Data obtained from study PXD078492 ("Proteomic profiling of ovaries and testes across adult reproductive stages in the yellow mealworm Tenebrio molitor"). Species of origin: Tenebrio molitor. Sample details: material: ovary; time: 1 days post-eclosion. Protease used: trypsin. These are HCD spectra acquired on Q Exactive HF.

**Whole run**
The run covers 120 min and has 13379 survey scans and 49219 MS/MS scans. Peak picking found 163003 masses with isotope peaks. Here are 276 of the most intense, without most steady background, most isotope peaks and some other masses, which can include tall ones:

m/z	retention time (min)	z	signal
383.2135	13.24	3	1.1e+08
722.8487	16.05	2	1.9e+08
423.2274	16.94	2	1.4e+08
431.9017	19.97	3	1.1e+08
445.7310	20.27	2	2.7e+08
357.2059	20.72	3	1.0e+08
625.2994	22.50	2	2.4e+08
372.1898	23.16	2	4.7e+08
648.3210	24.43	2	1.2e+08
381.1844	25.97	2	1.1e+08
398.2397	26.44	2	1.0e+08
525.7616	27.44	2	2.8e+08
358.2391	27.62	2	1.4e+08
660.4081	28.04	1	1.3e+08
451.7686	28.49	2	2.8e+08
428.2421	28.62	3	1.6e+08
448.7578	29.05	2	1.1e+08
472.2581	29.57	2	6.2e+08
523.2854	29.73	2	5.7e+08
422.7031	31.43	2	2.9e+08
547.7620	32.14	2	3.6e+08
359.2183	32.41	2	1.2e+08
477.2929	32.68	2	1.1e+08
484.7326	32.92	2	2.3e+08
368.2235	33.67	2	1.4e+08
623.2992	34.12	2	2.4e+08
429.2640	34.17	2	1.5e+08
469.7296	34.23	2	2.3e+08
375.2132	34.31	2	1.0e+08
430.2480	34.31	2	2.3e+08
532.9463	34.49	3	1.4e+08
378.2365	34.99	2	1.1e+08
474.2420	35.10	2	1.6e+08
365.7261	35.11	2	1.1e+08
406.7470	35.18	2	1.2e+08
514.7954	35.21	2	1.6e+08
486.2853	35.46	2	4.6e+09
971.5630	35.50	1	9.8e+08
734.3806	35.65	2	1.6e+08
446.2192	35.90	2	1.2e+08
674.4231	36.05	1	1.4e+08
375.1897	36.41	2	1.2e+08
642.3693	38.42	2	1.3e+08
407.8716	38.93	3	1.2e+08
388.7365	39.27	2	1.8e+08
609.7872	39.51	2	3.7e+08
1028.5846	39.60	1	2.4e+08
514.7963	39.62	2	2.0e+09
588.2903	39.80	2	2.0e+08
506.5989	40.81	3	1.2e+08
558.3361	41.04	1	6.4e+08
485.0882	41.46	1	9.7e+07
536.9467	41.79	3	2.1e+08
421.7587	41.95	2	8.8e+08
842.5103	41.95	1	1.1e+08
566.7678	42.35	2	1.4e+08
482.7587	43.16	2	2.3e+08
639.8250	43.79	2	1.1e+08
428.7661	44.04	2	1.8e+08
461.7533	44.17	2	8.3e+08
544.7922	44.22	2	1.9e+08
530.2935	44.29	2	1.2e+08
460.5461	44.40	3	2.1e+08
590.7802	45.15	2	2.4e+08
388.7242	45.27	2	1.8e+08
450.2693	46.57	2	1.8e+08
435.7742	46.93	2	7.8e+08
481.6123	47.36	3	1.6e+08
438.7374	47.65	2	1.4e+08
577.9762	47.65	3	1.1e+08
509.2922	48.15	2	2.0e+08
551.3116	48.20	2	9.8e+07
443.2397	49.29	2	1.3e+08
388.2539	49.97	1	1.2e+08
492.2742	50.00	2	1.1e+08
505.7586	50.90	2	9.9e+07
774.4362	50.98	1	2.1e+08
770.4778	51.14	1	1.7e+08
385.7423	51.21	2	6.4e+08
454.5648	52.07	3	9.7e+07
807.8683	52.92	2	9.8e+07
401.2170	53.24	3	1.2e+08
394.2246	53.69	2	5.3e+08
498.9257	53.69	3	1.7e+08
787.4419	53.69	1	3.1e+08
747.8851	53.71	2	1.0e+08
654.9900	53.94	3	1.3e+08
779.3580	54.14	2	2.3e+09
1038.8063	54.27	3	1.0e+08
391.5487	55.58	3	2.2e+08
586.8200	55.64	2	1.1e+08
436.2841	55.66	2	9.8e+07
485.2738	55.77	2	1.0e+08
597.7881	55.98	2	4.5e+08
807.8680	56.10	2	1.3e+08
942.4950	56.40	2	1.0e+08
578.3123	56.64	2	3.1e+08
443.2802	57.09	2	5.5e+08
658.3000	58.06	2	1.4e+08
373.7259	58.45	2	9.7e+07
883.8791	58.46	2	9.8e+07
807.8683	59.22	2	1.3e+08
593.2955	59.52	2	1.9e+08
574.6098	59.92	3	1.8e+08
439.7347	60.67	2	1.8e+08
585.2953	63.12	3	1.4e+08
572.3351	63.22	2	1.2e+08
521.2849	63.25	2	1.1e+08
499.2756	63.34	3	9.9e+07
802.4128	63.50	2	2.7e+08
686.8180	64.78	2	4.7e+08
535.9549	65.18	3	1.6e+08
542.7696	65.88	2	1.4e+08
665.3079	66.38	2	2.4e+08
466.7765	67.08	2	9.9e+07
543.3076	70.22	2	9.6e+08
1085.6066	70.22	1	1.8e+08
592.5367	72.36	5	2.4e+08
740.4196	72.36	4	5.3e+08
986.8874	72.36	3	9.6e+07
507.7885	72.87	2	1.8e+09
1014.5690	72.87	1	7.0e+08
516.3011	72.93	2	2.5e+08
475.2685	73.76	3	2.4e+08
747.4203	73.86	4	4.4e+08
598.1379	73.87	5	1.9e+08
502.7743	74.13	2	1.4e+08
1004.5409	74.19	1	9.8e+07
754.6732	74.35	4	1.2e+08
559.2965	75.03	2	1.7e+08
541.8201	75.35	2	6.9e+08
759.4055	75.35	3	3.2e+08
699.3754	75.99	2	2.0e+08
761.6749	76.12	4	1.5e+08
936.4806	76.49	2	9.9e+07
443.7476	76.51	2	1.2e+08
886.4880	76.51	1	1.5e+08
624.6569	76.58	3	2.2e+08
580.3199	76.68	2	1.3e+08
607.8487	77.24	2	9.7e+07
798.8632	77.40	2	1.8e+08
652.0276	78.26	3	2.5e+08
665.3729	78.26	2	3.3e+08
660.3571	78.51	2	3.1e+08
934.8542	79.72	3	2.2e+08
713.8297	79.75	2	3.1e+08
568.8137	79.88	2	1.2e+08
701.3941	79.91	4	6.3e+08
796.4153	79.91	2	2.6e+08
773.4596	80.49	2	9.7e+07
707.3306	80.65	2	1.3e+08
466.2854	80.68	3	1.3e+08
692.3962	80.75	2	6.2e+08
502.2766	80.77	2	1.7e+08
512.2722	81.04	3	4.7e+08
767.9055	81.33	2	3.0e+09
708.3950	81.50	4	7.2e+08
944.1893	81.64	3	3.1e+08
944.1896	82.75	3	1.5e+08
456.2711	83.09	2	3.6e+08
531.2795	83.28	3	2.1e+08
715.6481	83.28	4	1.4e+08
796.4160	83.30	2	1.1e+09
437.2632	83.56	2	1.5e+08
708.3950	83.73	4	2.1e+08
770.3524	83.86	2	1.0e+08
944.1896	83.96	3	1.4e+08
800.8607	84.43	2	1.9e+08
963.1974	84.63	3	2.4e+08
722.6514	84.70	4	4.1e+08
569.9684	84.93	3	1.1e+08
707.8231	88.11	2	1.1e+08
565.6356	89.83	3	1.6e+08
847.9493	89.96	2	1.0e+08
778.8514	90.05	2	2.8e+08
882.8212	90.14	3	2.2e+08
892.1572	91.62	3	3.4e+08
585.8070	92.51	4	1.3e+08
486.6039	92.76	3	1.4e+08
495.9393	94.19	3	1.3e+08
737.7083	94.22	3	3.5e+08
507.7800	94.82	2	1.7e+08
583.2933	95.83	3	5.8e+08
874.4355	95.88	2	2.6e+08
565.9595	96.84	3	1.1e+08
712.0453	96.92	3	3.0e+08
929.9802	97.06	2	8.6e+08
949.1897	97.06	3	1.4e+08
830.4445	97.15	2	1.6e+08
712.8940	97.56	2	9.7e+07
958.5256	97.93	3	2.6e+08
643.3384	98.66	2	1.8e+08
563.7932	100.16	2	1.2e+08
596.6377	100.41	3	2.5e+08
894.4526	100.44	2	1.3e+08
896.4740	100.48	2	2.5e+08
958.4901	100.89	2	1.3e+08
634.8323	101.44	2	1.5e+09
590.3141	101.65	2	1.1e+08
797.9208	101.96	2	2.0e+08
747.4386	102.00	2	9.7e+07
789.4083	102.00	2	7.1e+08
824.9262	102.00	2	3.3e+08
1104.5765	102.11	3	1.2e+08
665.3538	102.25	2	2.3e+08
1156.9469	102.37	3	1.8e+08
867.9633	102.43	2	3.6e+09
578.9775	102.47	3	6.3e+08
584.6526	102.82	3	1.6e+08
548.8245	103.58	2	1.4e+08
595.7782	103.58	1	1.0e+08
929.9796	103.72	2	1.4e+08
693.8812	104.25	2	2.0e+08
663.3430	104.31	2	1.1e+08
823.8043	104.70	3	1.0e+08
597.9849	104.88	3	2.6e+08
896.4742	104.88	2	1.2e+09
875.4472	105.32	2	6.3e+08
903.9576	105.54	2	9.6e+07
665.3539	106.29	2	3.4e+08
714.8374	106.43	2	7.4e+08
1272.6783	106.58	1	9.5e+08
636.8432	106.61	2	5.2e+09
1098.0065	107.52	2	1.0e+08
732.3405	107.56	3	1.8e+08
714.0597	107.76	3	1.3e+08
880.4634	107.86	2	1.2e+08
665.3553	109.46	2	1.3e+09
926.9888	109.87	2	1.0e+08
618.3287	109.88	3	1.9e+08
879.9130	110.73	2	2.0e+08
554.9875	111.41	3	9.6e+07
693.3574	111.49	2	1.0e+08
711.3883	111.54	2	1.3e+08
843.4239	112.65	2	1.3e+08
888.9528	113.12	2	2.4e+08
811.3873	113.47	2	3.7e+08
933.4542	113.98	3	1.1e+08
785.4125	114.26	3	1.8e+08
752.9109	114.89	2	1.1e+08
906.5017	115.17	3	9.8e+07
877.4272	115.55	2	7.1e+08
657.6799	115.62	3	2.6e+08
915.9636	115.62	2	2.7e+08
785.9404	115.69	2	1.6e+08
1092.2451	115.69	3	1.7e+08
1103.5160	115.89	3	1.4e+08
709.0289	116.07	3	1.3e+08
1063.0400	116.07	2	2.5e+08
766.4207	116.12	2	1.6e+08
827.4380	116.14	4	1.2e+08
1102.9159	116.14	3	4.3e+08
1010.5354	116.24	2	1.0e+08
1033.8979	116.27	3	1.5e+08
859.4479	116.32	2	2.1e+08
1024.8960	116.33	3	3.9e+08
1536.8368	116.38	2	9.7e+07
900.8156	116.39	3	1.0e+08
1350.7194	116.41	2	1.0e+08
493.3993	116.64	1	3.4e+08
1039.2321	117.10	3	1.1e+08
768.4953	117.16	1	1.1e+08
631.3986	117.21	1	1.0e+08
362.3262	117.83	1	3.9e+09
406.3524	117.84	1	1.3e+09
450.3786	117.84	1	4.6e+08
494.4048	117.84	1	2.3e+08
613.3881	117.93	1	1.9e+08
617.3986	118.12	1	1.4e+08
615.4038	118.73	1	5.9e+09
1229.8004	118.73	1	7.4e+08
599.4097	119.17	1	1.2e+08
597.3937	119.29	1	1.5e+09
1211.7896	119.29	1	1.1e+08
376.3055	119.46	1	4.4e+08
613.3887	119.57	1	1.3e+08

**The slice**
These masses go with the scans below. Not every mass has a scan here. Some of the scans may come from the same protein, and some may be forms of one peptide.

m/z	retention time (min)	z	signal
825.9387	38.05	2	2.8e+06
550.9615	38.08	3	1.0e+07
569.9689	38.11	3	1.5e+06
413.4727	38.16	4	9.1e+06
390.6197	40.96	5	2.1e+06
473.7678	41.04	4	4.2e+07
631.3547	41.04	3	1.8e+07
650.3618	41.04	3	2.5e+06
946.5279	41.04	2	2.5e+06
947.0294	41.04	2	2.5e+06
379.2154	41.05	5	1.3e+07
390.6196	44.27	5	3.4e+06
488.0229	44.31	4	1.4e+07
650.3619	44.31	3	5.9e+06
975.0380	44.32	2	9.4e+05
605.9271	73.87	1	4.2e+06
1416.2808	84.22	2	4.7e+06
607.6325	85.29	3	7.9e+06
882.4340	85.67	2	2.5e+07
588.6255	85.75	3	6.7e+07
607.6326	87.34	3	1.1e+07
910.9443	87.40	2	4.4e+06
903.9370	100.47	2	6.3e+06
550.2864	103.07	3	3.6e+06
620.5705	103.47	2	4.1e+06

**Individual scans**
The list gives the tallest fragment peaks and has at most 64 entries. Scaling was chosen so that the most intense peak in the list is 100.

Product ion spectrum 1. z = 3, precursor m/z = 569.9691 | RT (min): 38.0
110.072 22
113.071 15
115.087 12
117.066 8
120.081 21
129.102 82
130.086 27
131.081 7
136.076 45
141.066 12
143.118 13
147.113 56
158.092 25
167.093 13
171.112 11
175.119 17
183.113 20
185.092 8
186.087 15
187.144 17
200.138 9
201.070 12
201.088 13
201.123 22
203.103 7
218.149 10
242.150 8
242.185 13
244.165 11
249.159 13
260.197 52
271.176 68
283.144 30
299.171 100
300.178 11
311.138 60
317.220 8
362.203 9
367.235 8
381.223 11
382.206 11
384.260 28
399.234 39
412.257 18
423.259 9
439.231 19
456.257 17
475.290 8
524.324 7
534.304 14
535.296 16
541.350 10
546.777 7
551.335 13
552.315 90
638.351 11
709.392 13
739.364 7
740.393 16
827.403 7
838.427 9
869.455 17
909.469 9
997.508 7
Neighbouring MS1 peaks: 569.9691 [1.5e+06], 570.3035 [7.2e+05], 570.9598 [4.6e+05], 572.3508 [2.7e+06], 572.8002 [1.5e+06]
Peak annotations: 129.102: y1-18, 311.138: b5-18^2, 147.113: y1, 130.086: y1-17, 201.123: a2, 110.072: Imm-H, 740.393: y13^2, 218.149: y2, 200.138: y2-18, 317.220: y3
Potential peptides: {"EVSEH[Carbamidomethyl]PEKVDALVAK": 0.15, "EVSEHPE[Carbamidomethyl]KVDALVAK": 0.05, "EVSE[Carbamidomethyl]HPEKVDALVAK": 0.05, "another sequence or form": 0.75}
Protein: 12 kDa hemolymph protein c (Q7YWD6), if the peptide is right

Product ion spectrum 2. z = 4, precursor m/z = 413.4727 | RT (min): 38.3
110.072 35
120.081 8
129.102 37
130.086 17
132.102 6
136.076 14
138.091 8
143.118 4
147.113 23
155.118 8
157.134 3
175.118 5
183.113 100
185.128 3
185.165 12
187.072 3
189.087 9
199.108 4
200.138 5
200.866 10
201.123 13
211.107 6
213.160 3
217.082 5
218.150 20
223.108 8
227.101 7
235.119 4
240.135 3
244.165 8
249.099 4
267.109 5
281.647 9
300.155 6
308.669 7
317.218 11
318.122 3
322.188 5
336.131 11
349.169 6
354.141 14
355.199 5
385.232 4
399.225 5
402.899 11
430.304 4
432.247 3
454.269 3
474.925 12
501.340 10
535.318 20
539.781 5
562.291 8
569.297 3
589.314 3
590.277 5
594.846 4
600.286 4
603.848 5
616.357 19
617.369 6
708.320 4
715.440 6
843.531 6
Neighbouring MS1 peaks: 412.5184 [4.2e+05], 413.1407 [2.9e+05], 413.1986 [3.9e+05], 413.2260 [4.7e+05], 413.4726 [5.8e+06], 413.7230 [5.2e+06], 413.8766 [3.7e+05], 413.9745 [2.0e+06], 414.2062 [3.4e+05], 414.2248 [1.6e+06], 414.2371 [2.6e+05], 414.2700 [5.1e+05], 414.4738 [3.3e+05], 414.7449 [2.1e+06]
Peak annotations: 129.102: y1-18, 110.072: Imm-H, 147.113: y1, 535.318: y10^2, 218.150: y2, 130.086: y1-17, 354.141: internal SEH, 201.123: a2, 474.925: y13^3, 402.899: y11^3, 317.218: y3, 336.131: internal SEH-18, 501.340: y5, 300.155: internal DAL, 211.107: b2-18, 843.531: y8, 715.440: y7, 355.199: internal PEK, 399.225: internal VDAL, 603.848: y11^2, 200.138: y2-18, 430.304: y4, 594.846: y11-18^2, 454.269: internal PEKV, 569.297: internal PEKVD
Potential peptides: {"EVSEHPEKVDALVAK": 0.99}
Protein: 12 kDa hemolymph protein c (Q7YWD6)

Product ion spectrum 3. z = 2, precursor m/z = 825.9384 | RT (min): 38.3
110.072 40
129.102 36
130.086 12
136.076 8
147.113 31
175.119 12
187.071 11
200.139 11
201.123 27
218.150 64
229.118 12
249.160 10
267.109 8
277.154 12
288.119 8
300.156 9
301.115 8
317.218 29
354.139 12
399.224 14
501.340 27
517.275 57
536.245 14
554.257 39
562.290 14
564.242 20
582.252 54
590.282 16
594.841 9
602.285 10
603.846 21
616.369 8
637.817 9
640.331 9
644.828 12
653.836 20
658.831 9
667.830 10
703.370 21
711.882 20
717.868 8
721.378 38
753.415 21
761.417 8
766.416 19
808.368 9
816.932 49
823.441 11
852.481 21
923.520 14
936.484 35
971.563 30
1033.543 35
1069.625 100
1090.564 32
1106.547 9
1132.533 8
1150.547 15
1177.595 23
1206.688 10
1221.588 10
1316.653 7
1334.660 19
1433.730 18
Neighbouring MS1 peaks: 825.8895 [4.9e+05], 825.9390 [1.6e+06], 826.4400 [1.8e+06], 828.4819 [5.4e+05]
The same neutral mass as scan 2, in a different charge state and at about the same time. Shared peaks include scan 2's y1, y2, y3, y5 and y11^2.
Peak annotations: 1069.625: y10, 218.150: y2, 582.252: b5, 816.932: p-18^2, 110.072: Imm-H, 554.257: a5, 129.102: y1-18, 147.113: y1, 317.218: y3, 201.123: a2, 501.340: y5, 603.846: y11^2, 703.370: y13-17^2, 711.882: y13^2, 564.242: b5-18, 1334.660: b12, 1433.730: b13, 1150.547: b10, 399.224: internal VDAL, 130.086: y1-17, 354.139: internal SEH, 229.118: b2, 187.071: internal DA, 200.139: y2-18, 1221.588: b11, 602.285: b11-18^2, 667.830: b12^2, 1206.688: y11, 594.841: y11-18^2, 640.331: internal PEKVDA, 300.156: internal DAL, 658.831: b12-18^2, 616.369: y6, 1132.533: b10-18, 761.417: y14^2, 267.109: internal EH, 1316.653: b12-18
Potential peptides: {"EVSEHPEKVDALVAK": 0.99}
Protein: 12 kDa hemolymph protein c (Q7YWD6)

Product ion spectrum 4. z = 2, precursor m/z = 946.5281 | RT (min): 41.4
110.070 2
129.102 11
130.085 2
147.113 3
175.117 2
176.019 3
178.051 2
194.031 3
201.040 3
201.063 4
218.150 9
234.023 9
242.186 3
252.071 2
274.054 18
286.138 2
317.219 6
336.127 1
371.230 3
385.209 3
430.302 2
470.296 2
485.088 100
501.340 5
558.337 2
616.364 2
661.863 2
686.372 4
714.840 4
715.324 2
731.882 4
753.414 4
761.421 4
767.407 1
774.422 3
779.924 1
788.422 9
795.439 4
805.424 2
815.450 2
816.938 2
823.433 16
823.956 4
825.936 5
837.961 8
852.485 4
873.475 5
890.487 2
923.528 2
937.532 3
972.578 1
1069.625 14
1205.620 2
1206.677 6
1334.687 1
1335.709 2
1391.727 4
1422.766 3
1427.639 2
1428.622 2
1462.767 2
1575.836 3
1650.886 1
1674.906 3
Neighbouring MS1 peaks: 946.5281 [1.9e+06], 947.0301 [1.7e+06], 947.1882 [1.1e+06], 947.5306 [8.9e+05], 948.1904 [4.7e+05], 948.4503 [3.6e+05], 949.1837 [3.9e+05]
Relative to scan 3, this peptide measures about 241.18 Da heavier. Shared peaks include that scan's y1, y2, y3, y5, y6, y10, y11 and y14^2. Shifted by that mass: that scan's b2 to 470.296 (b4 here), b5 to 823.433 (b7 here), b10 to 1391.727 (b12 here), b11 to 1462.767 (b13 here), b12 to 1575.836 (b14 here).
Peak annotations: 823.433: b7, 1069.625: y10, 129.102: y1-18, 218.150: y2, 788.422: b14^2, 837.961: b15^2, 317.219: y3, 1206.677: y11, 501.340: y5, 873.475: b16^2, 825.936: y15^2, 795.439: a7, 761.421: y14^2, 731.882: b13^2, 686.372: b6, 1391.727: b12, 147.113: y1, 1575.836: b14, 371.230: b3, 1422.766: y13, 242.186: b2, 1674.906: b15, 937.532: p-18^2, 470.296: b4, 430.302: y4, 805.424: b7-18, 1462.767: b13, 816.938: y15-18^2, 286.138: internal VDA, 1335.709: y12, 110.070: Imm-H, 130.085: y1-17, 616.364: y6, 1650.886: y15, 972.578: y9
Potential peptides: {"LKEVSEHPEKVDALVAK": 0.99}
Protein: 12 kDa hemolymph protein c (Q7YWD6)

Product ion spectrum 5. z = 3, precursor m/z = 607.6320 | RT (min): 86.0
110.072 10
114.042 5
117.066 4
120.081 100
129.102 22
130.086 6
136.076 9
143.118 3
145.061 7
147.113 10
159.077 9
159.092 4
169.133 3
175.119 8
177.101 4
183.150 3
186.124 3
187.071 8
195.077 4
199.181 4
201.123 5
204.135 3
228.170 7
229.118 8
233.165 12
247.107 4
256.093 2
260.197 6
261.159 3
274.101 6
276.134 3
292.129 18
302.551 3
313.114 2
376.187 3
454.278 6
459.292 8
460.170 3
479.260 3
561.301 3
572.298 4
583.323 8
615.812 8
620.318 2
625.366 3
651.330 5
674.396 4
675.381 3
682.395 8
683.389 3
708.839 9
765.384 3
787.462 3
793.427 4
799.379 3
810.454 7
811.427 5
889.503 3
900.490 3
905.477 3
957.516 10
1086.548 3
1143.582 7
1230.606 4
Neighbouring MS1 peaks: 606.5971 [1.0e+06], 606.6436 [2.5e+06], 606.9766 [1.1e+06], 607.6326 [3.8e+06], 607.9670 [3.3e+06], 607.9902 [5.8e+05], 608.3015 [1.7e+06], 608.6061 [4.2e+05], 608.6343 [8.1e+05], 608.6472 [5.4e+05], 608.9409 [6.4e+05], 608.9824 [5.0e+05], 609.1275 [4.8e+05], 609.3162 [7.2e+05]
Peak annotations: no ion series assigned
Potential peptides: unknown

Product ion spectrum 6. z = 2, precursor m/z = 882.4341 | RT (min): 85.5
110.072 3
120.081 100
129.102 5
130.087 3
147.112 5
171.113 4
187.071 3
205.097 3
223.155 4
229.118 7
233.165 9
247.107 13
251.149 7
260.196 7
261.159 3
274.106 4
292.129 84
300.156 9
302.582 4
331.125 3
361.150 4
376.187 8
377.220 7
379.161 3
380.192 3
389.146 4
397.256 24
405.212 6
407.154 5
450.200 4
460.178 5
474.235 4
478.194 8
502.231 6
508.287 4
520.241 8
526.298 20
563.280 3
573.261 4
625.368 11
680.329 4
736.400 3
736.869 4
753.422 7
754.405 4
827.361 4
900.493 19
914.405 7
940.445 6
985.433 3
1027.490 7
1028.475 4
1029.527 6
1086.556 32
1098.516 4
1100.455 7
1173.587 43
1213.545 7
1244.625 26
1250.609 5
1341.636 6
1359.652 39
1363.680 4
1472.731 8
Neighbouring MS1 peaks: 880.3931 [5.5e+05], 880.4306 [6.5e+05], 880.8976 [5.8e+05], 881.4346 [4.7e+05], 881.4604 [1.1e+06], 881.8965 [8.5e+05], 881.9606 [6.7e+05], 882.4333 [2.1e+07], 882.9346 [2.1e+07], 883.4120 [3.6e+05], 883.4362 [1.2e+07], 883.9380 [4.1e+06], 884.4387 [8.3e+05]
Peak annotations: 120.081: Imm-F, 292.129: b3, 1173.587: y10, 1359.652: y12, 1086.556: y9, 1244.625: y11, 397.256: y3, 526.298: y4, 900.493: y7, 625.368: y5, 300.156: internal IDA, 233.165: internal FI-28, 376.187: internal FID, 520.241: b5, 1472.731: y13, 251.149: internal HI, 753.422: y6, 229.118: internal ID, 260.196: y2, 377.220: a4, 1341.636: y12-18, 1029.527: y8, 502.231: b5-18, 405.212: b4, 147.112: y1, 129.102: y1-18, 223.155: internal HI-28, 573.261: b6-18, 508.287: y4-18, 736.869: y13^2, 680.329: y12^2, 380.192: internal EHI, 130.087: y1-17, 736.400: y6-17, 110.072: Imm-H, 331.125: internal DASG, 187.071: internal DA, 261.159: internal FI, 205.097: internal GF
Potential peptides: {"SGFIDASGEFQVEHIK": 0.99}
Protein: 12 kDa hemolymph protein c (Q7YWD6)

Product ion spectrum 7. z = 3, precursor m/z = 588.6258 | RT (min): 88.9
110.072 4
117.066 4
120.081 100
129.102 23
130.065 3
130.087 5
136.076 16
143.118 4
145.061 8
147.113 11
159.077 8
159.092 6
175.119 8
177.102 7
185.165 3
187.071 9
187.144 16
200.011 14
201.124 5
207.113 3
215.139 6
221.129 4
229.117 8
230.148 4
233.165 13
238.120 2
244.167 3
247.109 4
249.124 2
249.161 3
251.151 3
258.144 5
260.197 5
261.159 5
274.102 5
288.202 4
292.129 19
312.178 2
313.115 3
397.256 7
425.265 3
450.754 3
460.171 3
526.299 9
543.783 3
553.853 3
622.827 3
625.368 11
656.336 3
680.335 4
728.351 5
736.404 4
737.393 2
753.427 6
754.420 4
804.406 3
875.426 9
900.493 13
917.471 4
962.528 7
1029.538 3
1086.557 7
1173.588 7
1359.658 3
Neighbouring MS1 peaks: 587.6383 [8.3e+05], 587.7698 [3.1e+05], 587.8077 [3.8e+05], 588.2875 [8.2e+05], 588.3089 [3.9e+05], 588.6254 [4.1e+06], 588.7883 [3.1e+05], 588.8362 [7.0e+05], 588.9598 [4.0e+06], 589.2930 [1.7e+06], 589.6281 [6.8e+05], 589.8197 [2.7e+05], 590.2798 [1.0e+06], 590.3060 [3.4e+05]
The same neutral mass as scan 6, in a different charge state, but 3 min later. The peaks in common include scan 6's y5, y6, y7, y8, y9, y10, y12 and y12^2.
Peak annotations: 120.081: Imm-F, 129.102: y1-18, 292.129: b3, 233.165: internal FI-28, 900.493: y7, 625.368: y5, 147.113: y1, 526.299: y4, 187.071: internal DA, 159.077: internal AS, 229.117: internal ID, 145.061: b2, 397.256: y3, 1086.557: y9, 1173.588: y10, 753.427: y6, 130.087: y1-17, 201.124: internal ID-28, 274.102: internal DAS, 261.159: internal FI, 260.197: y2, 680.335: y12^2, 736.404: y6-17, 117.066: a2, 110.072: Imm-H, 1029.538: y8, 1359.658: y12, 450.754: y7^2, 543.783: y9^2, 251.151: internal HI
Potential peptides: {"SGFIDASGEFQVEHIK": 0.99}
Protein: 12 kDa hemolymph protein c (Q7YWD6)

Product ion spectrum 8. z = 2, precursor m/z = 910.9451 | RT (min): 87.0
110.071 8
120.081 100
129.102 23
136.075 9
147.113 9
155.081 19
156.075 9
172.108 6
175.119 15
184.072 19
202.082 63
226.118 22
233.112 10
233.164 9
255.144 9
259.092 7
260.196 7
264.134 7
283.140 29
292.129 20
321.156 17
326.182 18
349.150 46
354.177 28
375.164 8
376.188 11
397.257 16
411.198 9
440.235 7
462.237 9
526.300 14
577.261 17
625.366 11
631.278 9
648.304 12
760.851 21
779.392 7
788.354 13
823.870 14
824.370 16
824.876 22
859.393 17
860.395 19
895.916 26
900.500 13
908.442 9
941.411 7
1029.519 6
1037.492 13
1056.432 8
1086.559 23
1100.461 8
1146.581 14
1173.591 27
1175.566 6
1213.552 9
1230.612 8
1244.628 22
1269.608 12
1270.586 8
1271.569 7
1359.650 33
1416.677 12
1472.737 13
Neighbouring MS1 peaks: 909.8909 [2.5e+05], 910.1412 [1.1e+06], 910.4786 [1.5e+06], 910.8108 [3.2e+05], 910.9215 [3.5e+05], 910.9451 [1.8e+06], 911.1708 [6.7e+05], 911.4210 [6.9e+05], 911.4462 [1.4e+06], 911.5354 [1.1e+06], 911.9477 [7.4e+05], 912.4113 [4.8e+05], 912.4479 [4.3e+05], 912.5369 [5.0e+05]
Against scan 7, the neutral mass is about 57.02 Da heavier. Recurring here: scan 7's y2, y3, y4, y5, y7, y9, y10 and y12. Moved by the same mass: scan 7's b2 to 202.082, b3 to 349.150.
Peak annotations: 120.081: Imm-F, 202.082: b2, 349.150: b3, 1359.650: y12, 1173.591: y10, 129.102: y1-18, 1086.559: y9, 1244.628: y11, 184.072: b2-18, 577.261: b5, 321.156: a3, 397.257: y3, 526.300: y4, 900.500: y7, 1472.737: y13, 648.304: b6, 376.188: internal FID, 625.366: y5, 462.237: b4, 147.113: y1, 110.071: Imm-H, 260.196: y2
Potential peptides: {"[Carbamidomethyl]-SGFIDASGEFQVEHIK": 0.75, "another sequence or form": 0.25}
Protein: 12 kDa hemolymph protein c (Q7YWD6), if the peptide is right

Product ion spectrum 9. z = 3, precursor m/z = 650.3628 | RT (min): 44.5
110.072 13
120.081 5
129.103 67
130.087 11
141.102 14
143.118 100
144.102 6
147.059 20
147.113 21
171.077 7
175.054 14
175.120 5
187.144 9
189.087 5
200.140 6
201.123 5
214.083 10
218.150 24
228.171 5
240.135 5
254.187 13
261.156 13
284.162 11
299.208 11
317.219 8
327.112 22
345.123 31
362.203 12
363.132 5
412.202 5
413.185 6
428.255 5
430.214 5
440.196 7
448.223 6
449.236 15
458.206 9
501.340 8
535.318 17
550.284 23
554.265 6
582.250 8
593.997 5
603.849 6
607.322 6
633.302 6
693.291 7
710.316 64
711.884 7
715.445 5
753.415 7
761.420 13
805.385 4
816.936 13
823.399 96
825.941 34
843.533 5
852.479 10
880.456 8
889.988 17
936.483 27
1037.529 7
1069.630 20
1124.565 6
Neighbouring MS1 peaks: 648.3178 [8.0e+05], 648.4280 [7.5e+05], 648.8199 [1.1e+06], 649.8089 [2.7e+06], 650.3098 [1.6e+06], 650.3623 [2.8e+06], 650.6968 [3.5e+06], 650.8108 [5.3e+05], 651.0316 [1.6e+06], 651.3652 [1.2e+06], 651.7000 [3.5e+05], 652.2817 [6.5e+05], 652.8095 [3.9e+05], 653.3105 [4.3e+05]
Relative to scan 4, this peptide measures about 57.02 Da heavier. The peaks in common include that scan's y1, y2, y3, y5, y10, y14^2 and y15^2. Moved by the same mass, divided by the ion's charge: that scan's b2 to 299.208, b3 to 428.255, b7 to 880.456, b14^2 to 816.936.
Peak annotations: 143.118: a1, 129.103: y1-18, 825.941: y15^2, 218.150: y2, 147.113: y1, 1069.630: y10, 889.988: y16^2, 535.318: y10^2, 141.102: b2-18^2, 816.936: b14^2, 761.420: y14^2, 110.072: Imm-H, 299.208: b2, 130.087: y1-17, 880.456: b7, 501.340: y5, 317.219: y3, 711.884: y13^2, 200.140: y2-18, 603.849: y11^2, 428.255: b3, 843.533: y8, 201.123: y2-17, 715.445: y7
Potential peptides: {"[Carbamidomethyl]-LKEVSEHPEKVDALVAK": 0.85, "another sequence or form": 0.15}
Protein: 12 kDa hemolymph protein c (Q7YWD6)

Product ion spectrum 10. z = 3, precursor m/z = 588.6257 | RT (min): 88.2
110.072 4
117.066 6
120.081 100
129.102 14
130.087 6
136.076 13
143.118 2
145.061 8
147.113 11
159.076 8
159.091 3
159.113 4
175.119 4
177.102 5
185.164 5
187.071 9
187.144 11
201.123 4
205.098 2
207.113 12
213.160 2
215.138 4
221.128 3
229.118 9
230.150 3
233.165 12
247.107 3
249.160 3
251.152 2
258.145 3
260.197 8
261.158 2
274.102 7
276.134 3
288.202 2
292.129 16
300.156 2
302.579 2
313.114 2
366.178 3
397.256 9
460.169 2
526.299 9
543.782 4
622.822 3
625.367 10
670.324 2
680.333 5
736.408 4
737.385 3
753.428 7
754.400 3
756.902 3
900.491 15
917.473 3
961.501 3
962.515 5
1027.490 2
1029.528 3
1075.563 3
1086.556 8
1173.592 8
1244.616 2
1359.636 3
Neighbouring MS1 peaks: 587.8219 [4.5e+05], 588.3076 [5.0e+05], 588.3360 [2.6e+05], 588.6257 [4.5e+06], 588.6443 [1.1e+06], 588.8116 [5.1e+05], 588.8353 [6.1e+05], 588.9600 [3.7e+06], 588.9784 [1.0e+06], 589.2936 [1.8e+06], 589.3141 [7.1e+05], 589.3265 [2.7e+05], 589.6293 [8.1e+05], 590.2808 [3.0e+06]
The same precursor as scan 7. Recurring here: scan 7's y5, y6, y7, y8, y9, y9^2, y10 and y12^2.
Peak annotations: 120.081: Imm-F, 292.129: b3, 900.491: y7, 129.102: y1-18, 233.165: internal FI-28, 147.113: y1, 625.367: y5, 229.118: internal ID, 526.299: y4, 397.256: y3, 187.071: internal DA, 1086.556: y9, 1173.592: y10, 159.076: internal AS, 260.197: y2, 145.061: b2, 274.102: internal DAS, 753.428: y6, 130.087: y1-17, 117.066: a2, 680.333: y12^2, 177.102: internal GF-28, 736.408: y6-17, 543.782: y9^2, 110.072: Imm-H, 201.123: internal ID-28, 622.822: y11^2, 1029.528: y8, 366.178: internal VEH, 276.134: internal FQ, 205.098: internal GF, 261.158: internal FI, 251.152: internal HI, 300.156: internal IDA, 1244.616: y11
Potential peptides: {"SGFIDASGEFQVEHIK": 0.99}
Protein: 12 kDa hemolymph protein c (Q7YWD6)

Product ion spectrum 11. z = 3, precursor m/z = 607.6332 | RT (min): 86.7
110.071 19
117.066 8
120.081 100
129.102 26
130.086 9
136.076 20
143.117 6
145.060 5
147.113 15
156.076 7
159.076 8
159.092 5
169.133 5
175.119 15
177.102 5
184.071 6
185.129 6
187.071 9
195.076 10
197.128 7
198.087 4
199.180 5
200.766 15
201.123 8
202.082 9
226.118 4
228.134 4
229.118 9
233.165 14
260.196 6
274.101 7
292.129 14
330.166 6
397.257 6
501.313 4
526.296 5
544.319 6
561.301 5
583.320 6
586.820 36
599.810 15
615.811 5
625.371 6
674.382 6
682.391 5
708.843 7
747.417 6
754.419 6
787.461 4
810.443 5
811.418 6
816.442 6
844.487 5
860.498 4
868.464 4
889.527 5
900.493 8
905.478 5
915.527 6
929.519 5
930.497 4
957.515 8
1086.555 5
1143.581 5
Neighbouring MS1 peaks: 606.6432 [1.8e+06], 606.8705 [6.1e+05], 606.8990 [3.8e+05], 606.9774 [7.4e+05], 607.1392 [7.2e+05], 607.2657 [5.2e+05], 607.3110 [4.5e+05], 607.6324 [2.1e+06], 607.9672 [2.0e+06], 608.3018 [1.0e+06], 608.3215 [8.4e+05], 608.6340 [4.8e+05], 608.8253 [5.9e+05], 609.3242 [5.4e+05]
Against scan 7, this peptide measures about 57.02 Da heavier. Shared peaks include that scan's b2, b3, y1, y2 and y3. Shifted by that mass: scan 7's y4 to 583.320, y5 to 682.391, y6 to 810.443, y7 to 957.515, y8 to 1086.555.
Peak annotations: 120.081: Imm-F, 129.102: y1-18, 110.071: Imm-H, 147.113: y1, 292.129: b3, 130.086: y1-17, 117.066: a2, 957.515: y7, 708.843: y12^2, 274.101: internal DAS, 260.196: y2, 583.320: y4, 397.257: y3, 682.391: y5, 145.060: b2, 1086.555: y8, 615.811: y10^2, 810.443: y6, 1143.581: y9
Potential peptides: {"SGFIDASGEFQVE[Carbamidomethyl]HIK": 0.60, "SGFIDASGEFQVEH[Carbamidomethyl]IK": 0.05, "another sequence or form": 0.35}
Protein: 12 kDa hemolymph protein c (Q7YWD6), if the peptide is right

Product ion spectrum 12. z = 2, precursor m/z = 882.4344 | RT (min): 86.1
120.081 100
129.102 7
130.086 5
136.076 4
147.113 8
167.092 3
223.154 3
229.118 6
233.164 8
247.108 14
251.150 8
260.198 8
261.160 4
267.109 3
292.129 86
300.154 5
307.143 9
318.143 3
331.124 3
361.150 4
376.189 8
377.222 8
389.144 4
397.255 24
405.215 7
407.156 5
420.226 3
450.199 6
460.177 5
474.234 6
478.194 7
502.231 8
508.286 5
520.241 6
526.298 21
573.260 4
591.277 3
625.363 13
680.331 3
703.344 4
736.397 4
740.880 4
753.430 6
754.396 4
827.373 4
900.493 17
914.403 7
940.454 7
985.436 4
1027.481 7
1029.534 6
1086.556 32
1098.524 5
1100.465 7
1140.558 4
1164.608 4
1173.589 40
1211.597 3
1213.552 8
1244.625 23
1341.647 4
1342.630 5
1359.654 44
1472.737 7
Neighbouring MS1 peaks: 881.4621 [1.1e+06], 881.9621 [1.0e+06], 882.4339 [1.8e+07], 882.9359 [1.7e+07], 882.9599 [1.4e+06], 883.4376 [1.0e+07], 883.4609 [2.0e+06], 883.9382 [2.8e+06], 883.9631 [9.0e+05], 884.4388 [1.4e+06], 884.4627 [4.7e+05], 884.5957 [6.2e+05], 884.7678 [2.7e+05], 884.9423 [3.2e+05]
Same precursor as scan 6. The peaks in common include that scan's y7, y8, y9, y10, y11, y12, y12^2 and y13.
Peak annotations: 120.081: Imm-F, 292.129: b3, 1359.654: y12, 1173.589: y10, 1086.556: y9, 397.255: y3, 1244.625: y11, 526.298: y4, 900.493: y7, 625.363: y5, 260.198: y2, 147.113: y1, 233.164: internal FI-28, 376.189: internal FID, 251.150: internal HI, 502.231: b5-18, 405.215: b4, 129.102: y1-18, 1472.737: y13, 520.241: b5, 229.118: internal ID, 753.430: y6, 1029.534: y8, 300.154: internal IDA, 1342.630: y12-17, 130.086: y1-17, 508.286: y4-18, 1341.647: y12-18, 261.160: internal FI, 736.397: y6-17, 223.154: internal HI-28, 591.277: b6, 267.109: internal EH, 331.124: internal DASG, 680.331: y12^2
Potential peptides: {"SGFIDASGEFQVEHIK": 0.99}
Protein: 12 kDa hemolymph protein c (Q7YWD6)

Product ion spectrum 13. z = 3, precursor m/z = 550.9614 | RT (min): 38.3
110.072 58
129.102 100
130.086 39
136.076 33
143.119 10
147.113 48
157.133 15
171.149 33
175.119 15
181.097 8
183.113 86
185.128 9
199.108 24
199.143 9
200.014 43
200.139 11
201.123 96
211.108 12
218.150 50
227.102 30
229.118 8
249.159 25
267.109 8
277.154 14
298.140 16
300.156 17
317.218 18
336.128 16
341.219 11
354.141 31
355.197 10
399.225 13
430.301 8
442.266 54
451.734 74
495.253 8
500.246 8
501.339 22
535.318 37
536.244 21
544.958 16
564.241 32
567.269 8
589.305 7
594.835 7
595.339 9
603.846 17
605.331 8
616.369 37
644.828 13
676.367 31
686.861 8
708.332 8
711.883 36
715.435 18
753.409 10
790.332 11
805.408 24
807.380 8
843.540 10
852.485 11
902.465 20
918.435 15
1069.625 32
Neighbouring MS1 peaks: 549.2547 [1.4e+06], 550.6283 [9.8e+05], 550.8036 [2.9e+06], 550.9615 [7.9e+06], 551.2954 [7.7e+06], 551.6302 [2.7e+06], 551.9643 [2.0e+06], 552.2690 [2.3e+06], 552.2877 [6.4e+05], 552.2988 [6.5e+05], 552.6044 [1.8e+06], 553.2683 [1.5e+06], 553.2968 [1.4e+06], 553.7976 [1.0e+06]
Same neutral mass as scan 3, at another charge and at about the same time. Shared peaks include scan 3's y1, y2, y3, y5, y6, y10, y11^2 and y13^2.
Peak annotations: 129.102: y1-18, 201.123: a2, 110.072: Imm-H, 218.150: y2, 147.113: y1, 130.086: y1-17, 535.318: y10^2, 616.369: y6, 711.883: y13^2, 564.241: b5-18, 1069.625: y10, 354.141: internal SEH, 227.102: internal PE, 199.108: internal PE-28, 501.339: y5, 715.435: y7, 317.218: y3, 300.156: internal DAL, 603.846: y11^2, 298.140: b3-18, 336.128: internal SEH-18, 544.958: p-18^3, 918.435: b8-18, 157.133: internal AL-28, 399.225: internal VDAL, 211.108: b2-18, 790.332: b7-18, 200.139: y2-18, 355.197: internal PEK, 595.339: y11-18^2+i, 185.128: internal AL, 267.109: internal EH, 229.118: b2, 430.301: y4, 594.835: y11-18^2
Potential peptides: {"EVSEHPEKVDALVAK": 0.99}
Protein: 12 kDa hemolymph protein c (Q7YWD6)

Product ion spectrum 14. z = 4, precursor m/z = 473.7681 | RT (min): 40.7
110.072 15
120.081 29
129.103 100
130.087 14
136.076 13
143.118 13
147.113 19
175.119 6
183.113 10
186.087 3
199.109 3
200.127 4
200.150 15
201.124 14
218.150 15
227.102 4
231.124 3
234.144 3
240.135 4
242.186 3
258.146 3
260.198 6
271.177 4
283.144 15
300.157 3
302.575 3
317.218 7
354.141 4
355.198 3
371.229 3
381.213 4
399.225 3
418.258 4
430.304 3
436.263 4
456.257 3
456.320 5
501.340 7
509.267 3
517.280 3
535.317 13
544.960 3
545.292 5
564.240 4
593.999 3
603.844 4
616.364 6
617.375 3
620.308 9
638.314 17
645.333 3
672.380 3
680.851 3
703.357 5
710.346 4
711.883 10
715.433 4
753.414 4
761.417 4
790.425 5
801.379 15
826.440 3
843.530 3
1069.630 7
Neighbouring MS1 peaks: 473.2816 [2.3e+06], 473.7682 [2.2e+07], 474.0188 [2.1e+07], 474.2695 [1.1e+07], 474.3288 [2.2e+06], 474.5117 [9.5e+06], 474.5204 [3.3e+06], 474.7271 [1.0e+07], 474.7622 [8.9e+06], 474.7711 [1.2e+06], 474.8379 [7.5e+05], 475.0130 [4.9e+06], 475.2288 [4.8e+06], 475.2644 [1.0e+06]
The same neutral mass as scan 4, in a different charge state. Shared peaks include scan 4's y1, y2, y3, y4, y5, y6, y10 and y14^2.
Peak annotations: 129.103: y1-18, 147.113: y1, 110.072: Imm-H, 218.150: y2, 130.087: y1-17, 201.124: y2-17, 535.317: y10^2, 711.883: y13^2, 317.218: y3, 1069.630: y10, 501.340: y5, 616.364: y6, 381.213: y14^4, 715.433: y7, 761.417: y14^2, 603.844: y11^2, 354.141: internal SEH, 242.186: b2, 430.304: y4, 300.157: internal DAL, 371.229: b3, 355.198: internal PEK, 843.530: y8, 399.225: internal VDAL
Potential peptides: {"LKEVSEHPEKVDALVAK": 0.99}
Protein: 12 kDa hemolymph protein c (Q7YWD6)

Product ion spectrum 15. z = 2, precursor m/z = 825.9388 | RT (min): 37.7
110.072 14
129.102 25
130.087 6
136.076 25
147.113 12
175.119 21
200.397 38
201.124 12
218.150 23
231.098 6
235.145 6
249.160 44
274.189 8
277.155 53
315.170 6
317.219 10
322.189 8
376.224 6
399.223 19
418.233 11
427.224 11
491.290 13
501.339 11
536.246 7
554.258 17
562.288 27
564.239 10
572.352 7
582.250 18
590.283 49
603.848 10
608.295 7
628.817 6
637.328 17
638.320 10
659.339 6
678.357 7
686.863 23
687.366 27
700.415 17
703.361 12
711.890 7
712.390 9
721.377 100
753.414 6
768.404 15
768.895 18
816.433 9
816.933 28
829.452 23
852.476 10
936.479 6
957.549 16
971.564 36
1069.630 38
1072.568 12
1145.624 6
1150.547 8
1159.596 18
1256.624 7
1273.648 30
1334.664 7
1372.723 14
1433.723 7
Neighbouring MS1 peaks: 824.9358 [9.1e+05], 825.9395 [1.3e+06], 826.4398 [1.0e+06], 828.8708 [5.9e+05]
The same neutral mass as scan 13, in a different charge state. Recurring here: that scan's y1, y2, y3, y5, y10, y11^2 and y13^2.
Peak annotations: 1069.630: y10, 816.933: p-18^2, 129.102: y1-18, 218.150: y2, 399.223: internal VDAL, 582.250: b5, 554.258: a5, 110.072: Imm-H, 201.124: a2, 703.361: y13-17^2, 147.113: y1, 501.339: y5, 603.848: y11^2, 564.239: b5-18, 317.219: y3, 712.390: y13^2+i, 1150.547: b10, 1334.664: b12, 1433.723: b13, 711.890: y13^2, 130.087: y1-17
Potential peptides: {"EVSEHPEKVDALVAK": 0.99}
Protein: 12 kDa hemolymph protein c (Q7YWD6)
Probably mixed in: IYVNSDKEQQAVVR (2+, m/z 824.94): 175.119: y1, 274.189: y2, 277.155: b2, 376.224: b3, 572.352: y5, 700.415: y6, 829.452: y7, 957.549: y8, 1273.648: y11, 1372.723: y12

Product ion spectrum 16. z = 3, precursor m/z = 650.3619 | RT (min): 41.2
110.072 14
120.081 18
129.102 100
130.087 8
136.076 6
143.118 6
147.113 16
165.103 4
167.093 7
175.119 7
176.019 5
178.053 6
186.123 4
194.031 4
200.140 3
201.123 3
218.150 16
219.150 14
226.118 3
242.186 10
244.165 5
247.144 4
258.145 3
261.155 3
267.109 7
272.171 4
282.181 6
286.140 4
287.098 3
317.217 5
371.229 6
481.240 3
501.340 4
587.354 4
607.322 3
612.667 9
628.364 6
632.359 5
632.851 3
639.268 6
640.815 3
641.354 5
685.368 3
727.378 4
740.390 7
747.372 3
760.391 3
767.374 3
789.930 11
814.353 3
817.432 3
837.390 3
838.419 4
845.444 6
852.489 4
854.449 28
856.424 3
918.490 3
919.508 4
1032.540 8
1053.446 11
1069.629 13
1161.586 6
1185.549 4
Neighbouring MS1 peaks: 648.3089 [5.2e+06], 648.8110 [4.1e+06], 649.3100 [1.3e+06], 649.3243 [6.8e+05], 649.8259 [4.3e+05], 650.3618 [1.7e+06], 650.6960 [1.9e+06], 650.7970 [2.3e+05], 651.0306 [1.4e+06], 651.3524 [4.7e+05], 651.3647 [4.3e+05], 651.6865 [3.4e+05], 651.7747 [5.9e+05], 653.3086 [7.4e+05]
The same precursor as scan 9, but 3 min earlier. A modification may sit on another residue here, which would move the fragments between the two sites. The peaks in common include scan 9's y1, y2, y3, y5 and y10.
Peak annotations: 129.102: y1-18, 854.449: y15^2, 218.150: y2, 147.113: y1, 110.072: Imm-H, 1069.629: y10, 789.930: y14^2, 242.186: b2, 612.667: y16^3, 130.087: y1-17, 740.390: y13^2, 371.229: b3, 845.444: y15-18^2, 317.217: y3, 632.359: y11^2, 501.340: y5, 286.140: internal VDA, 200.140: y2-18, 760.391: b13^2, 201.123: y2-17, 918.490: y16^2
Potential peptides: {"LKEVSEH[Carbamidomethyl]PEKVDALVAK": 0.85, "another sequence or form": 0.15}
Protein: 12 kDa hemolymph protein c (Q7YWD6)

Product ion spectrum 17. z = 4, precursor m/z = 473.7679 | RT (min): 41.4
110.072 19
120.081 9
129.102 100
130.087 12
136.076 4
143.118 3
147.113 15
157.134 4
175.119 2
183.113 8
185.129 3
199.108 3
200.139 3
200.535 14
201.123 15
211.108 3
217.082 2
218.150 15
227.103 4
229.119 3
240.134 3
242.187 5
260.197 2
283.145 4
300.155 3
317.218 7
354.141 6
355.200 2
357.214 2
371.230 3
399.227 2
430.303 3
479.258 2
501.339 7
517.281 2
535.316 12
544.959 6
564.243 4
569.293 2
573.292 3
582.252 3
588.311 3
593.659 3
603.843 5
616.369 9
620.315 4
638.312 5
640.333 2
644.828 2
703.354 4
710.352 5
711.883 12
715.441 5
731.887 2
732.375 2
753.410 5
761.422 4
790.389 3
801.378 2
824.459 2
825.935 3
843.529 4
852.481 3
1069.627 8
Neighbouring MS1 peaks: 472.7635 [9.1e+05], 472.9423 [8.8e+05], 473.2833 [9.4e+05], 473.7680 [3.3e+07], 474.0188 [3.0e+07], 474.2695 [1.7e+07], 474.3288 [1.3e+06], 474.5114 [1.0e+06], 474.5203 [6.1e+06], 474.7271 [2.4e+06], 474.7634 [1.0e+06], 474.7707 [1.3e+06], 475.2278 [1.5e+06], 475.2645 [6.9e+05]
The same precursor as scan 14. The peaks in common include that scan's y6, y7, y8, y10, y10^2, y11^2, y13^2 and y14^2.
Peak annotations: 129.102: y1-18, 110.072: Imm-H, 147.113: y1, 218.150: y2, 201.123: y2-17, 535.316: y10^2, 711.883: y13^2, 130.087: y1-17, 616.369: y6, 1069.627: y10, 501.339: y5, 317.218: y3, 354.141: internal SEH, 242.187: b2, 603.843: y11^2, 715.441: y7, 761.422: y14^2, 227.103: internal PE, 843.529: y8, 157.134: internal AL-28, 200.139: y2-18, 593.659: y16^3, 185.129: internal AL, 229.119: internal EV, 199.108: internal PE-28, 300.155: internal DAL, 211.108: internal EV-18, 430.303: y4, 371.230: b3, 825.935: y15^2, 355.200: internal PEK, 569.293: internal PEKVD, 731.887: b13^2, 217.082: internal SE, 640.333: internal PEKVDA, 357.214: y10^3
Potential peptides: {"LKEVSEHPEKVDALVAK": 0.99}
Protein: 12 kDa hemolymph protein c (Q7YWD6)

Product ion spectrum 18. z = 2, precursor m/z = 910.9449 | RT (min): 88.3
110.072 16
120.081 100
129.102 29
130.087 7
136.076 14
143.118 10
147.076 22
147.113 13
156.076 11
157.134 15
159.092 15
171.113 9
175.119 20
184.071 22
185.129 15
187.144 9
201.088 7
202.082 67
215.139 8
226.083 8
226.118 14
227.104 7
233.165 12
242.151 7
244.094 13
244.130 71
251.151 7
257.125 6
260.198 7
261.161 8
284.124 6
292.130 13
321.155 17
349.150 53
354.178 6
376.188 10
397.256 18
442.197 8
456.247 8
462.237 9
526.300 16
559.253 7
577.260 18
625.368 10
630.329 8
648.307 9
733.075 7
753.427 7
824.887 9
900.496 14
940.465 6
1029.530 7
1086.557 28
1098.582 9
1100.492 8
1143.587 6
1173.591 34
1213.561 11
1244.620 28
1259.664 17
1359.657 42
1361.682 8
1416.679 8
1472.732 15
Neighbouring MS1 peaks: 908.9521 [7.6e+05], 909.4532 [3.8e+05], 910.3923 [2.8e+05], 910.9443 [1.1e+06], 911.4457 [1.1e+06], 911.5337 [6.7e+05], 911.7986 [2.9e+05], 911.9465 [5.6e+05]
Against scan 7, this peptide measures about 57.02 Da heavier. Shared peaks include that scan's y4, y5, y6, y7, y8, y9, y10 and y12. Moved by the same mass: that scan's b2 to 202.082, b3 to 349.150.
Peak annotations: 120.081: Imm-F, 202.082: b2, 349.150: b3, 1359.657: y12, 1173.591: y10, 129.102: y1-18, 1244.620: y11, 1086.557: y9, 184.071: b2-18, 397.256: y3, 577.260: b5, 321.155: a3, 110.072: Imm-H, 526.300: y4, 1472.732: y13, 900.496: y7, 147.113: y1, 233.165: internal FI-28, 376.188: internal FID, 625.368: y5, 462.237: b4, 648.307: b6, 261.161: internal FI, 130.087: y1-17, 559.253: b5-18, 753.427: y6, 260.198: y2, 1029.530: y8, 251.151: internal HI
Potential peptides: {"[Carbamidomethyl]-SGFIDASGEFQVEHIK": 0.75, "another sequence or form": 0.25}
Protein: 12 kDa hemolymph protein c (Q7YWD6), if the peptide is right

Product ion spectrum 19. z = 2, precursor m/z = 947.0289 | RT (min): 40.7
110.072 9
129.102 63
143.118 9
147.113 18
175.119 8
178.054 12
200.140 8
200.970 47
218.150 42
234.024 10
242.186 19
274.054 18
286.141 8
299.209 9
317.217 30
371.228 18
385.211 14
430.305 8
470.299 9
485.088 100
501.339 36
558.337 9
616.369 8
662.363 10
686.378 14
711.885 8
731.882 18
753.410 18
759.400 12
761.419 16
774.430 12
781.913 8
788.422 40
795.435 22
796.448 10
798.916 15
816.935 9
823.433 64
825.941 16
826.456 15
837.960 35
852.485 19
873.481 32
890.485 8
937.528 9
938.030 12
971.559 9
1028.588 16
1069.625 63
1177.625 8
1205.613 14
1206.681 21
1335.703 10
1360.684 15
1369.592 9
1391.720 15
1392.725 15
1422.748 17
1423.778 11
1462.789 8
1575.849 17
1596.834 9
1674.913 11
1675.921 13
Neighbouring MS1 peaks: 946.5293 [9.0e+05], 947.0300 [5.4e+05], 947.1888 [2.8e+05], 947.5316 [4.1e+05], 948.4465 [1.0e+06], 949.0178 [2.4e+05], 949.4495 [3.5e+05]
Peak annotations: 823.433: b7, 129.102: y1-18, 1069.625: y10, 218.150: y2, 788.422: b14^2, 501.339: y5, 837.960: b15^2, 873.481: b16^2, 317.217: y3, 795.435: a7, 1206.681: y11, 242.186: b2, 371.228: b3, 147.113: y1, 731.882: b13^2, 1422.748: y13, 1575.849: b14, 761.419: y14^2, 825.941: y15^2, 1392.725: b12+i, 1391.720: b12, 686.378: b6, 1675.921: b15+i, 938.030: p-17^2, 1674.913: b15, 470.299: b4, 110.072: Imm-H, 937.528: p-18^2, 816.935: y15-18^2, 299.209: y3-18, 430.305: y4, 200.140: y2-18, 616.369: y6, 1177.625: b10, 286.141: internal VDA, 711.885: y13^2
Potential peptides: {"LKEVSEHPEKVDALVAK with an M+1 precursor": 0.99}
Protein: 12 kDa hemolymph protein c (Q7YWD6)

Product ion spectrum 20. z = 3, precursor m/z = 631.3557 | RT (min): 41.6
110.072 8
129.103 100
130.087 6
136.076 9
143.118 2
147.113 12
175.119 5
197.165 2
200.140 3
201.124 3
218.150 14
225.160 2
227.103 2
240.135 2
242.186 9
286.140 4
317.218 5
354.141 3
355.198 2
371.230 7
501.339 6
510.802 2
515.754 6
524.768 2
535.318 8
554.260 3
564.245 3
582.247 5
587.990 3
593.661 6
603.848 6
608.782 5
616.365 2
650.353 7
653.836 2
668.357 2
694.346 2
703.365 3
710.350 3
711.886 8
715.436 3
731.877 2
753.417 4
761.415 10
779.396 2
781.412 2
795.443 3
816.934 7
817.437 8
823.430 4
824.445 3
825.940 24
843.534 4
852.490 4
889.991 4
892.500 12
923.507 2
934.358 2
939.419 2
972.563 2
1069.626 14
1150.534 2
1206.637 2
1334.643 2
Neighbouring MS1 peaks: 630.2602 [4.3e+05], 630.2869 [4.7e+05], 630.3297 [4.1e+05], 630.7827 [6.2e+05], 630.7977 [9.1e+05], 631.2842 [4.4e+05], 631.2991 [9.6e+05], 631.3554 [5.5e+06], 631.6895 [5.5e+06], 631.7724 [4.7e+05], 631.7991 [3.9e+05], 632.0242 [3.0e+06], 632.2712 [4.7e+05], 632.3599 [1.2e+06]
The same neutral mass as scan 14, in a different charge state. The peaks in common include scan 14's y6, y7, y8, y10, y10^2, y11^2, y13^2 and y14^2.
Peak annotations: 129.103: y1-18, 825.940: y15^2, 218.150: y2, 1069.626: y10, 147.113: y1, 761.415: y14^2, 242.186: b2, 110.072: Imm-H, 535.318: y10^2, 817.437: y15-17^2, 711.886: y13^2, 371.230: b3, 816.934: y15-18^2, 593.661: y16^3, 130.087: y1-17, 501.339: y5, 603.848: y11^2, 317.218: y3, 889.991: y16^2, 286.140: internal VDA, 843.534: y8, 823.430: b7, 715.436: y7, 201.124: y2-17, 703.365: y13-17^2, 200.140: y2-18, 354.141: internal SEH, 225.160: b2-17, 731.877: b13^2, 668.357: y12^2, 616.365: y6, 227.103: internal PE, 355.198: internal PEK, 972.563: y9
Potential peptides: {"LKEVSEHPEKVDALVAK": 0.99}
Protein: 12 kDa hemolymph protein c (Q7YWD6)

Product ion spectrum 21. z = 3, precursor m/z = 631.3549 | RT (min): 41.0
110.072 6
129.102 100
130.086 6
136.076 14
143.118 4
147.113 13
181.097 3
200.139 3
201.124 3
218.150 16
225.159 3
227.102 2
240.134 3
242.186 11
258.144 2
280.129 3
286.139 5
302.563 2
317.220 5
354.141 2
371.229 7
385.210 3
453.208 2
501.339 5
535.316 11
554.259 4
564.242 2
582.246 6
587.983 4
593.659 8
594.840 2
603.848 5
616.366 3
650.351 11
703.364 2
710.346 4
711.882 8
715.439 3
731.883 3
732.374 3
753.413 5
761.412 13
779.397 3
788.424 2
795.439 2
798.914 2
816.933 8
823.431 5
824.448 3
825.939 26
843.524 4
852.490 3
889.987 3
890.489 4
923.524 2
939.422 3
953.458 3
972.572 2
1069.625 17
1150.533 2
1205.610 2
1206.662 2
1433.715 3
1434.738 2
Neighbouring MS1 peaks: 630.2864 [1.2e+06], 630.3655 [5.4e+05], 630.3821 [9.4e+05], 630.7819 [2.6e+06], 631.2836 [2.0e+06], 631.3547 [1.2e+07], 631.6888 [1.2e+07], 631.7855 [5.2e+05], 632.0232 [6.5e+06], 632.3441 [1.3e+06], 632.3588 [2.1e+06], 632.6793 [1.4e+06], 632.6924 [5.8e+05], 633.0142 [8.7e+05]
Same neutral mass as scan 17, in a different charge state and at about the same time. The peaks in common include that scan's y8, y10, y10^2, y11^2, y13^2, y14^2, y15^2 and y16^3.
Peak annotations: 129.102: y1-18, 825.939: y15^2, 1069.625: y10, 218.150: y2, 147.113: y1, 761.412: y14^2, 535.316: y10^2, 242.186: b2, 593.659: y16^3, 816.933: y15-18^2, 711.882: y13^2, 371.229: b3, 130.086: y1-17, 110.072: Imm-H, 317.220: y3, 603.848: y11^2, 501.339: y5, 823.431: b7, 286.139: internal VDA, 890.489: y16^2+i, 843.524: y8, 715.439: y7, 889.987: y16^2, 225.159: b2-17, 200.139: y2-18, 616.366: y6, 731.883: b13^2, 201.124: y2-17, 240.134: internal KE-18, 354.141: internal SEH, 227.102: internal PE, 453.208: internal VSEH, 703.364: y13-17^2, 594.840: y11-18^2, 972.572: y9, 795.439: a7, 788.424: b14^2, 258.144: internal KE
Potential peptides: {"LKEVSEHPEKVDALVAK": 0.99}
Protein: 12 kDa hemolymph protein c (Q7YWD6)

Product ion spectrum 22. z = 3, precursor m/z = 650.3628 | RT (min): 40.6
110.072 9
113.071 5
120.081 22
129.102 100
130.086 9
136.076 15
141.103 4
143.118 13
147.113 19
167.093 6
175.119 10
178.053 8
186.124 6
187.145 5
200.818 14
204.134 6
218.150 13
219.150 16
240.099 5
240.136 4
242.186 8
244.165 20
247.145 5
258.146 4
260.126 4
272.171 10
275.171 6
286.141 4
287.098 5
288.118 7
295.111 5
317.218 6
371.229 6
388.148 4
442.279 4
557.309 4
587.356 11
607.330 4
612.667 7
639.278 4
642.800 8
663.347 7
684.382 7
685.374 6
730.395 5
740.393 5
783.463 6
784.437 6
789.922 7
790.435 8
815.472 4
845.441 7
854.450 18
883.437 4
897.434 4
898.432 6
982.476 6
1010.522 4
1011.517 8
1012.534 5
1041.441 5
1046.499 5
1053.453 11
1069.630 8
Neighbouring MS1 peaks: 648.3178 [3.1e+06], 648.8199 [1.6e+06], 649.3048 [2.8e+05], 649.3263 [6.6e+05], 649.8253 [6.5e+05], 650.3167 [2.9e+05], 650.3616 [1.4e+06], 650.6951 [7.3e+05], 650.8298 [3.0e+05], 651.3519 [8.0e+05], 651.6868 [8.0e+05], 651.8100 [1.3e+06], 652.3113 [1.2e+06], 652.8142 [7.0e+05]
Peak annotations: 129.102: y1-18, 147.113: y1, 854.450: y15^2, 218.150: y2, 130.086: y1-17, 110.072: Imm-H, 1069.630: y10, 242.186: b2, 612.667: y16^3, 789.922: y14^2, 845.441: y15-18^2, 371.229: b3, 317.218: y3, 740.393: y13^2
Potential peptides: {"LKEVSEH[Carbamidomethyl]PEKVDALVAK": 0.25, "LKEVSE[Carbamidomethyl]HPEKVDALVAK": 0.10, "another sequence or form": 0.65}
Protein: 12 kDa hemolymph protein c (Q7YWD6), if the peptide is right

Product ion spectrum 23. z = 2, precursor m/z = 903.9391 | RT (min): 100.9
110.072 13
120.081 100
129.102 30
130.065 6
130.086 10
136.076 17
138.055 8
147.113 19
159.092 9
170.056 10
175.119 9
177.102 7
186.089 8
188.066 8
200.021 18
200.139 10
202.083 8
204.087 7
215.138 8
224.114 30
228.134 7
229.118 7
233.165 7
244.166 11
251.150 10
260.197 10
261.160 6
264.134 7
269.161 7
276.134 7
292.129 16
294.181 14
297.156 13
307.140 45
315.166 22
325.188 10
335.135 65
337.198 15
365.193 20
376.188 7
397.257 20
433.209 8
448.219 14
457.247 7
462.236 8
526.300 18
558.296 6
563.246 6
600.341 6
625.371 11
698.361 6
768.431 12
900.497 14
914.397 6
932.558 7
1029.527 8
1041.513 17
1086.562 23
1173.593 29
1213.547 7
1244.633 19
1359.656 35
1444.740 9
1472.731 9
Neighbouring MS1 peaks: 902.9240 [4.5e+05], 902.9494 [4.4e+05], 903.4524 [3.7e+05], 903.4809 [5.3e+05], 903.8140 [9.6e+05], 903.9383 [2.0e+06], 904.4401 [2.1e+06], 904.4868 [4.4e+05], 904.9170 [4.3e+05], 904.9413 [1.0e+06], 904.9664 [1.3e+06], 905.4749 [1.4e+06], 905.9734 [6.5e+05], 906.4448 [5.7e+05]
Compared with scan 7, the neutral mass is about 43.01 Da heavier. Recurring here: that scan's y3, y4, y5, y7, y8, y9, y10 and y12. Shifted by that mass: that scan's b2 to 188.066, b3 to 335.135.
Peak annotations: 120.081: Imm-F, 335.135: b3, 307.140: a3, 1359.656: y12, 129.102: y1-18, 1173.593: y10, 1086.562: y9, 397.257: y3, 147.113: y1, 1244.633: y11, 526.300: y4, 448.219: b4, 900.497: y7, 110.072: Imm-H, 625.371: y5, 260.197: y2, 200.139: internal QV-28, 130.086: y1-17, 170.056: b2-18, 251.150: internal HI, 1472.731: y13, 188.066: b2, 1029.527: y8, 433.209: internal GFID, 376.188: internal FID, 229.118: internal ID, 276.134: internal FQ, 228.134: internal QV, 233.165: internal FI-28, 563.246: b5, 261.160: internal FI
Potential peptides: {"[Carbamyl]-SGFIDASGEFQVEHIK": 0.90}
Protein: 12 kDa hemolymph protein c (Q7YWD6)

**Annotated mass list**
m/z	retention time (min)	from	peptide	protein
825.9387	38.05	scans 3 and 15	EVSEHPEKVDALVAK	12 kDa hemolymph protein c (Q7YWD6)
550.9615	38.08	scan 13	EVSEHPEKVDALVAK	12 kDa hemolymph protein c (Q7YWD6)
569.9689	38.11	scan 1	EVSEH[Carbamidomethyl]PEKVDALVAK (only a guess)	12 kDa hemolymph protein c (Q7YWD6), if the peptide is right
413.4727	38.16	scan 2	EVSEHPEKVDALVAK	12 kDa hemolymph protein c (Q7YWD6)
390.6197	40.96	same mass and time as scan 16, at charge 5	LKEVSEH[Carbamidomethyl]PEKVDALVAK	12 kDa hemolymph protein c (Q7YWD6)
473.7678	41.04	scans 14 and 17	LKEVSEHPEKVDALVAK	12 kDa hemolymph protein c (Q7YWD6)
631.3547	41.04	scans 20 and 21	LKEVSEHPEKVDALVAK	12 kDa hemolymph protein c (Q7YWD6)
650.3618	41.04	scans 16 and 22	LKEVSEH[Carbamidomethyl]PEKVDALVAK	12 kDa hemolymph protein c (Q7YWD6)
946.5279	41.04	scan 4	LKEVSEHPEKVDALVAK	12 kDa hemolymph protein c (Q7YWD6)
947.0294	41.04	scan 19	LKEVSEHPEKVDALVAK with an M+1 precursor	12 kDa hemolymph protein c (Q7YWD6)
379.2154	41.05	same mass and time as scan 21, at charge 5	LKEVSEHPEKVDALVAK	12 kDa hemolymph protein c (Q7YWD6)
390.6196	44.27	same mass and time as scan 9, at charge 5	[Carbamidomethyl]-LKEVSEHPEKVDALVAK	12 kDa hemolymph protein c (Q7YWD6)
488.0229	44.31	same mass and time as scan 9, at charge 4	[Carbamidomethyl]-LKEVSEHPEKVDALVAK	12 kDa hemolymph protein c (Q7YWD6)
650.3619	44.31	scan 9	[Carbamidomethyl]-LKEVSEHPEKVDALVAK	12 kDa hemolymph protein c (Q7YWD6)
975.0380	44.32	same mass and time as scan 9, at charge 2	[Carbamidomethyl]-LKEVSEHPEKVDALVAK	12 kDa hemolymph protein c (Q7YWD6)
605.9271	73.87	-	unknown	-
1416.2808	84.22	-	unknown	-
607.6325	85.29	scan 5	unknown	-
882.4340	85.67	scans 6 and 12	SGFIDASGEFQVEHIK	12 kDa hemolymph protein c (Q7YWD6)
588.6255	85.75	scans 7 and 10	SGFIDASGEFQVEHIK	12 kDa hemolymph protein c (Q7YWD6)
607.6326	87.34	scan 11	SGFIDASGEFQVE[Carbamidomethyl]HIK (uncertain)	12 kDa hemolymph protein c (Q7YWD6), if the peptide is right
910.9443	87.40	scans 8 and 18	[Carbamidomethyl]-SGFIDASGEFQVEHIK (uncertain)	12 kDa hemolymph protein c (Q7YWD6), if the peptide is right
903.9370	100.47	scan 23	[Carbamyl]-SGFIDASGEFQVEHIK	12 kDa hemolymph protein c (Q7YWD6)
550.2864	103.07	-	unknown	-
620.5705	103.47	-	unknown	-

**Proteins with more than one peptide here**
- Scans 2, 3, 4, 6, 7, 9, 10, 12, 13, 14, 15, 16, 17, 19, 20, 21 and 23: 3 peptides of 12 kDa hemolymph protein c (Q7YWD6). These scans cover residues 68-83 and 86-102 of its 126 residues. Scans 1, 8, 11, 18 and 22 may belong here too.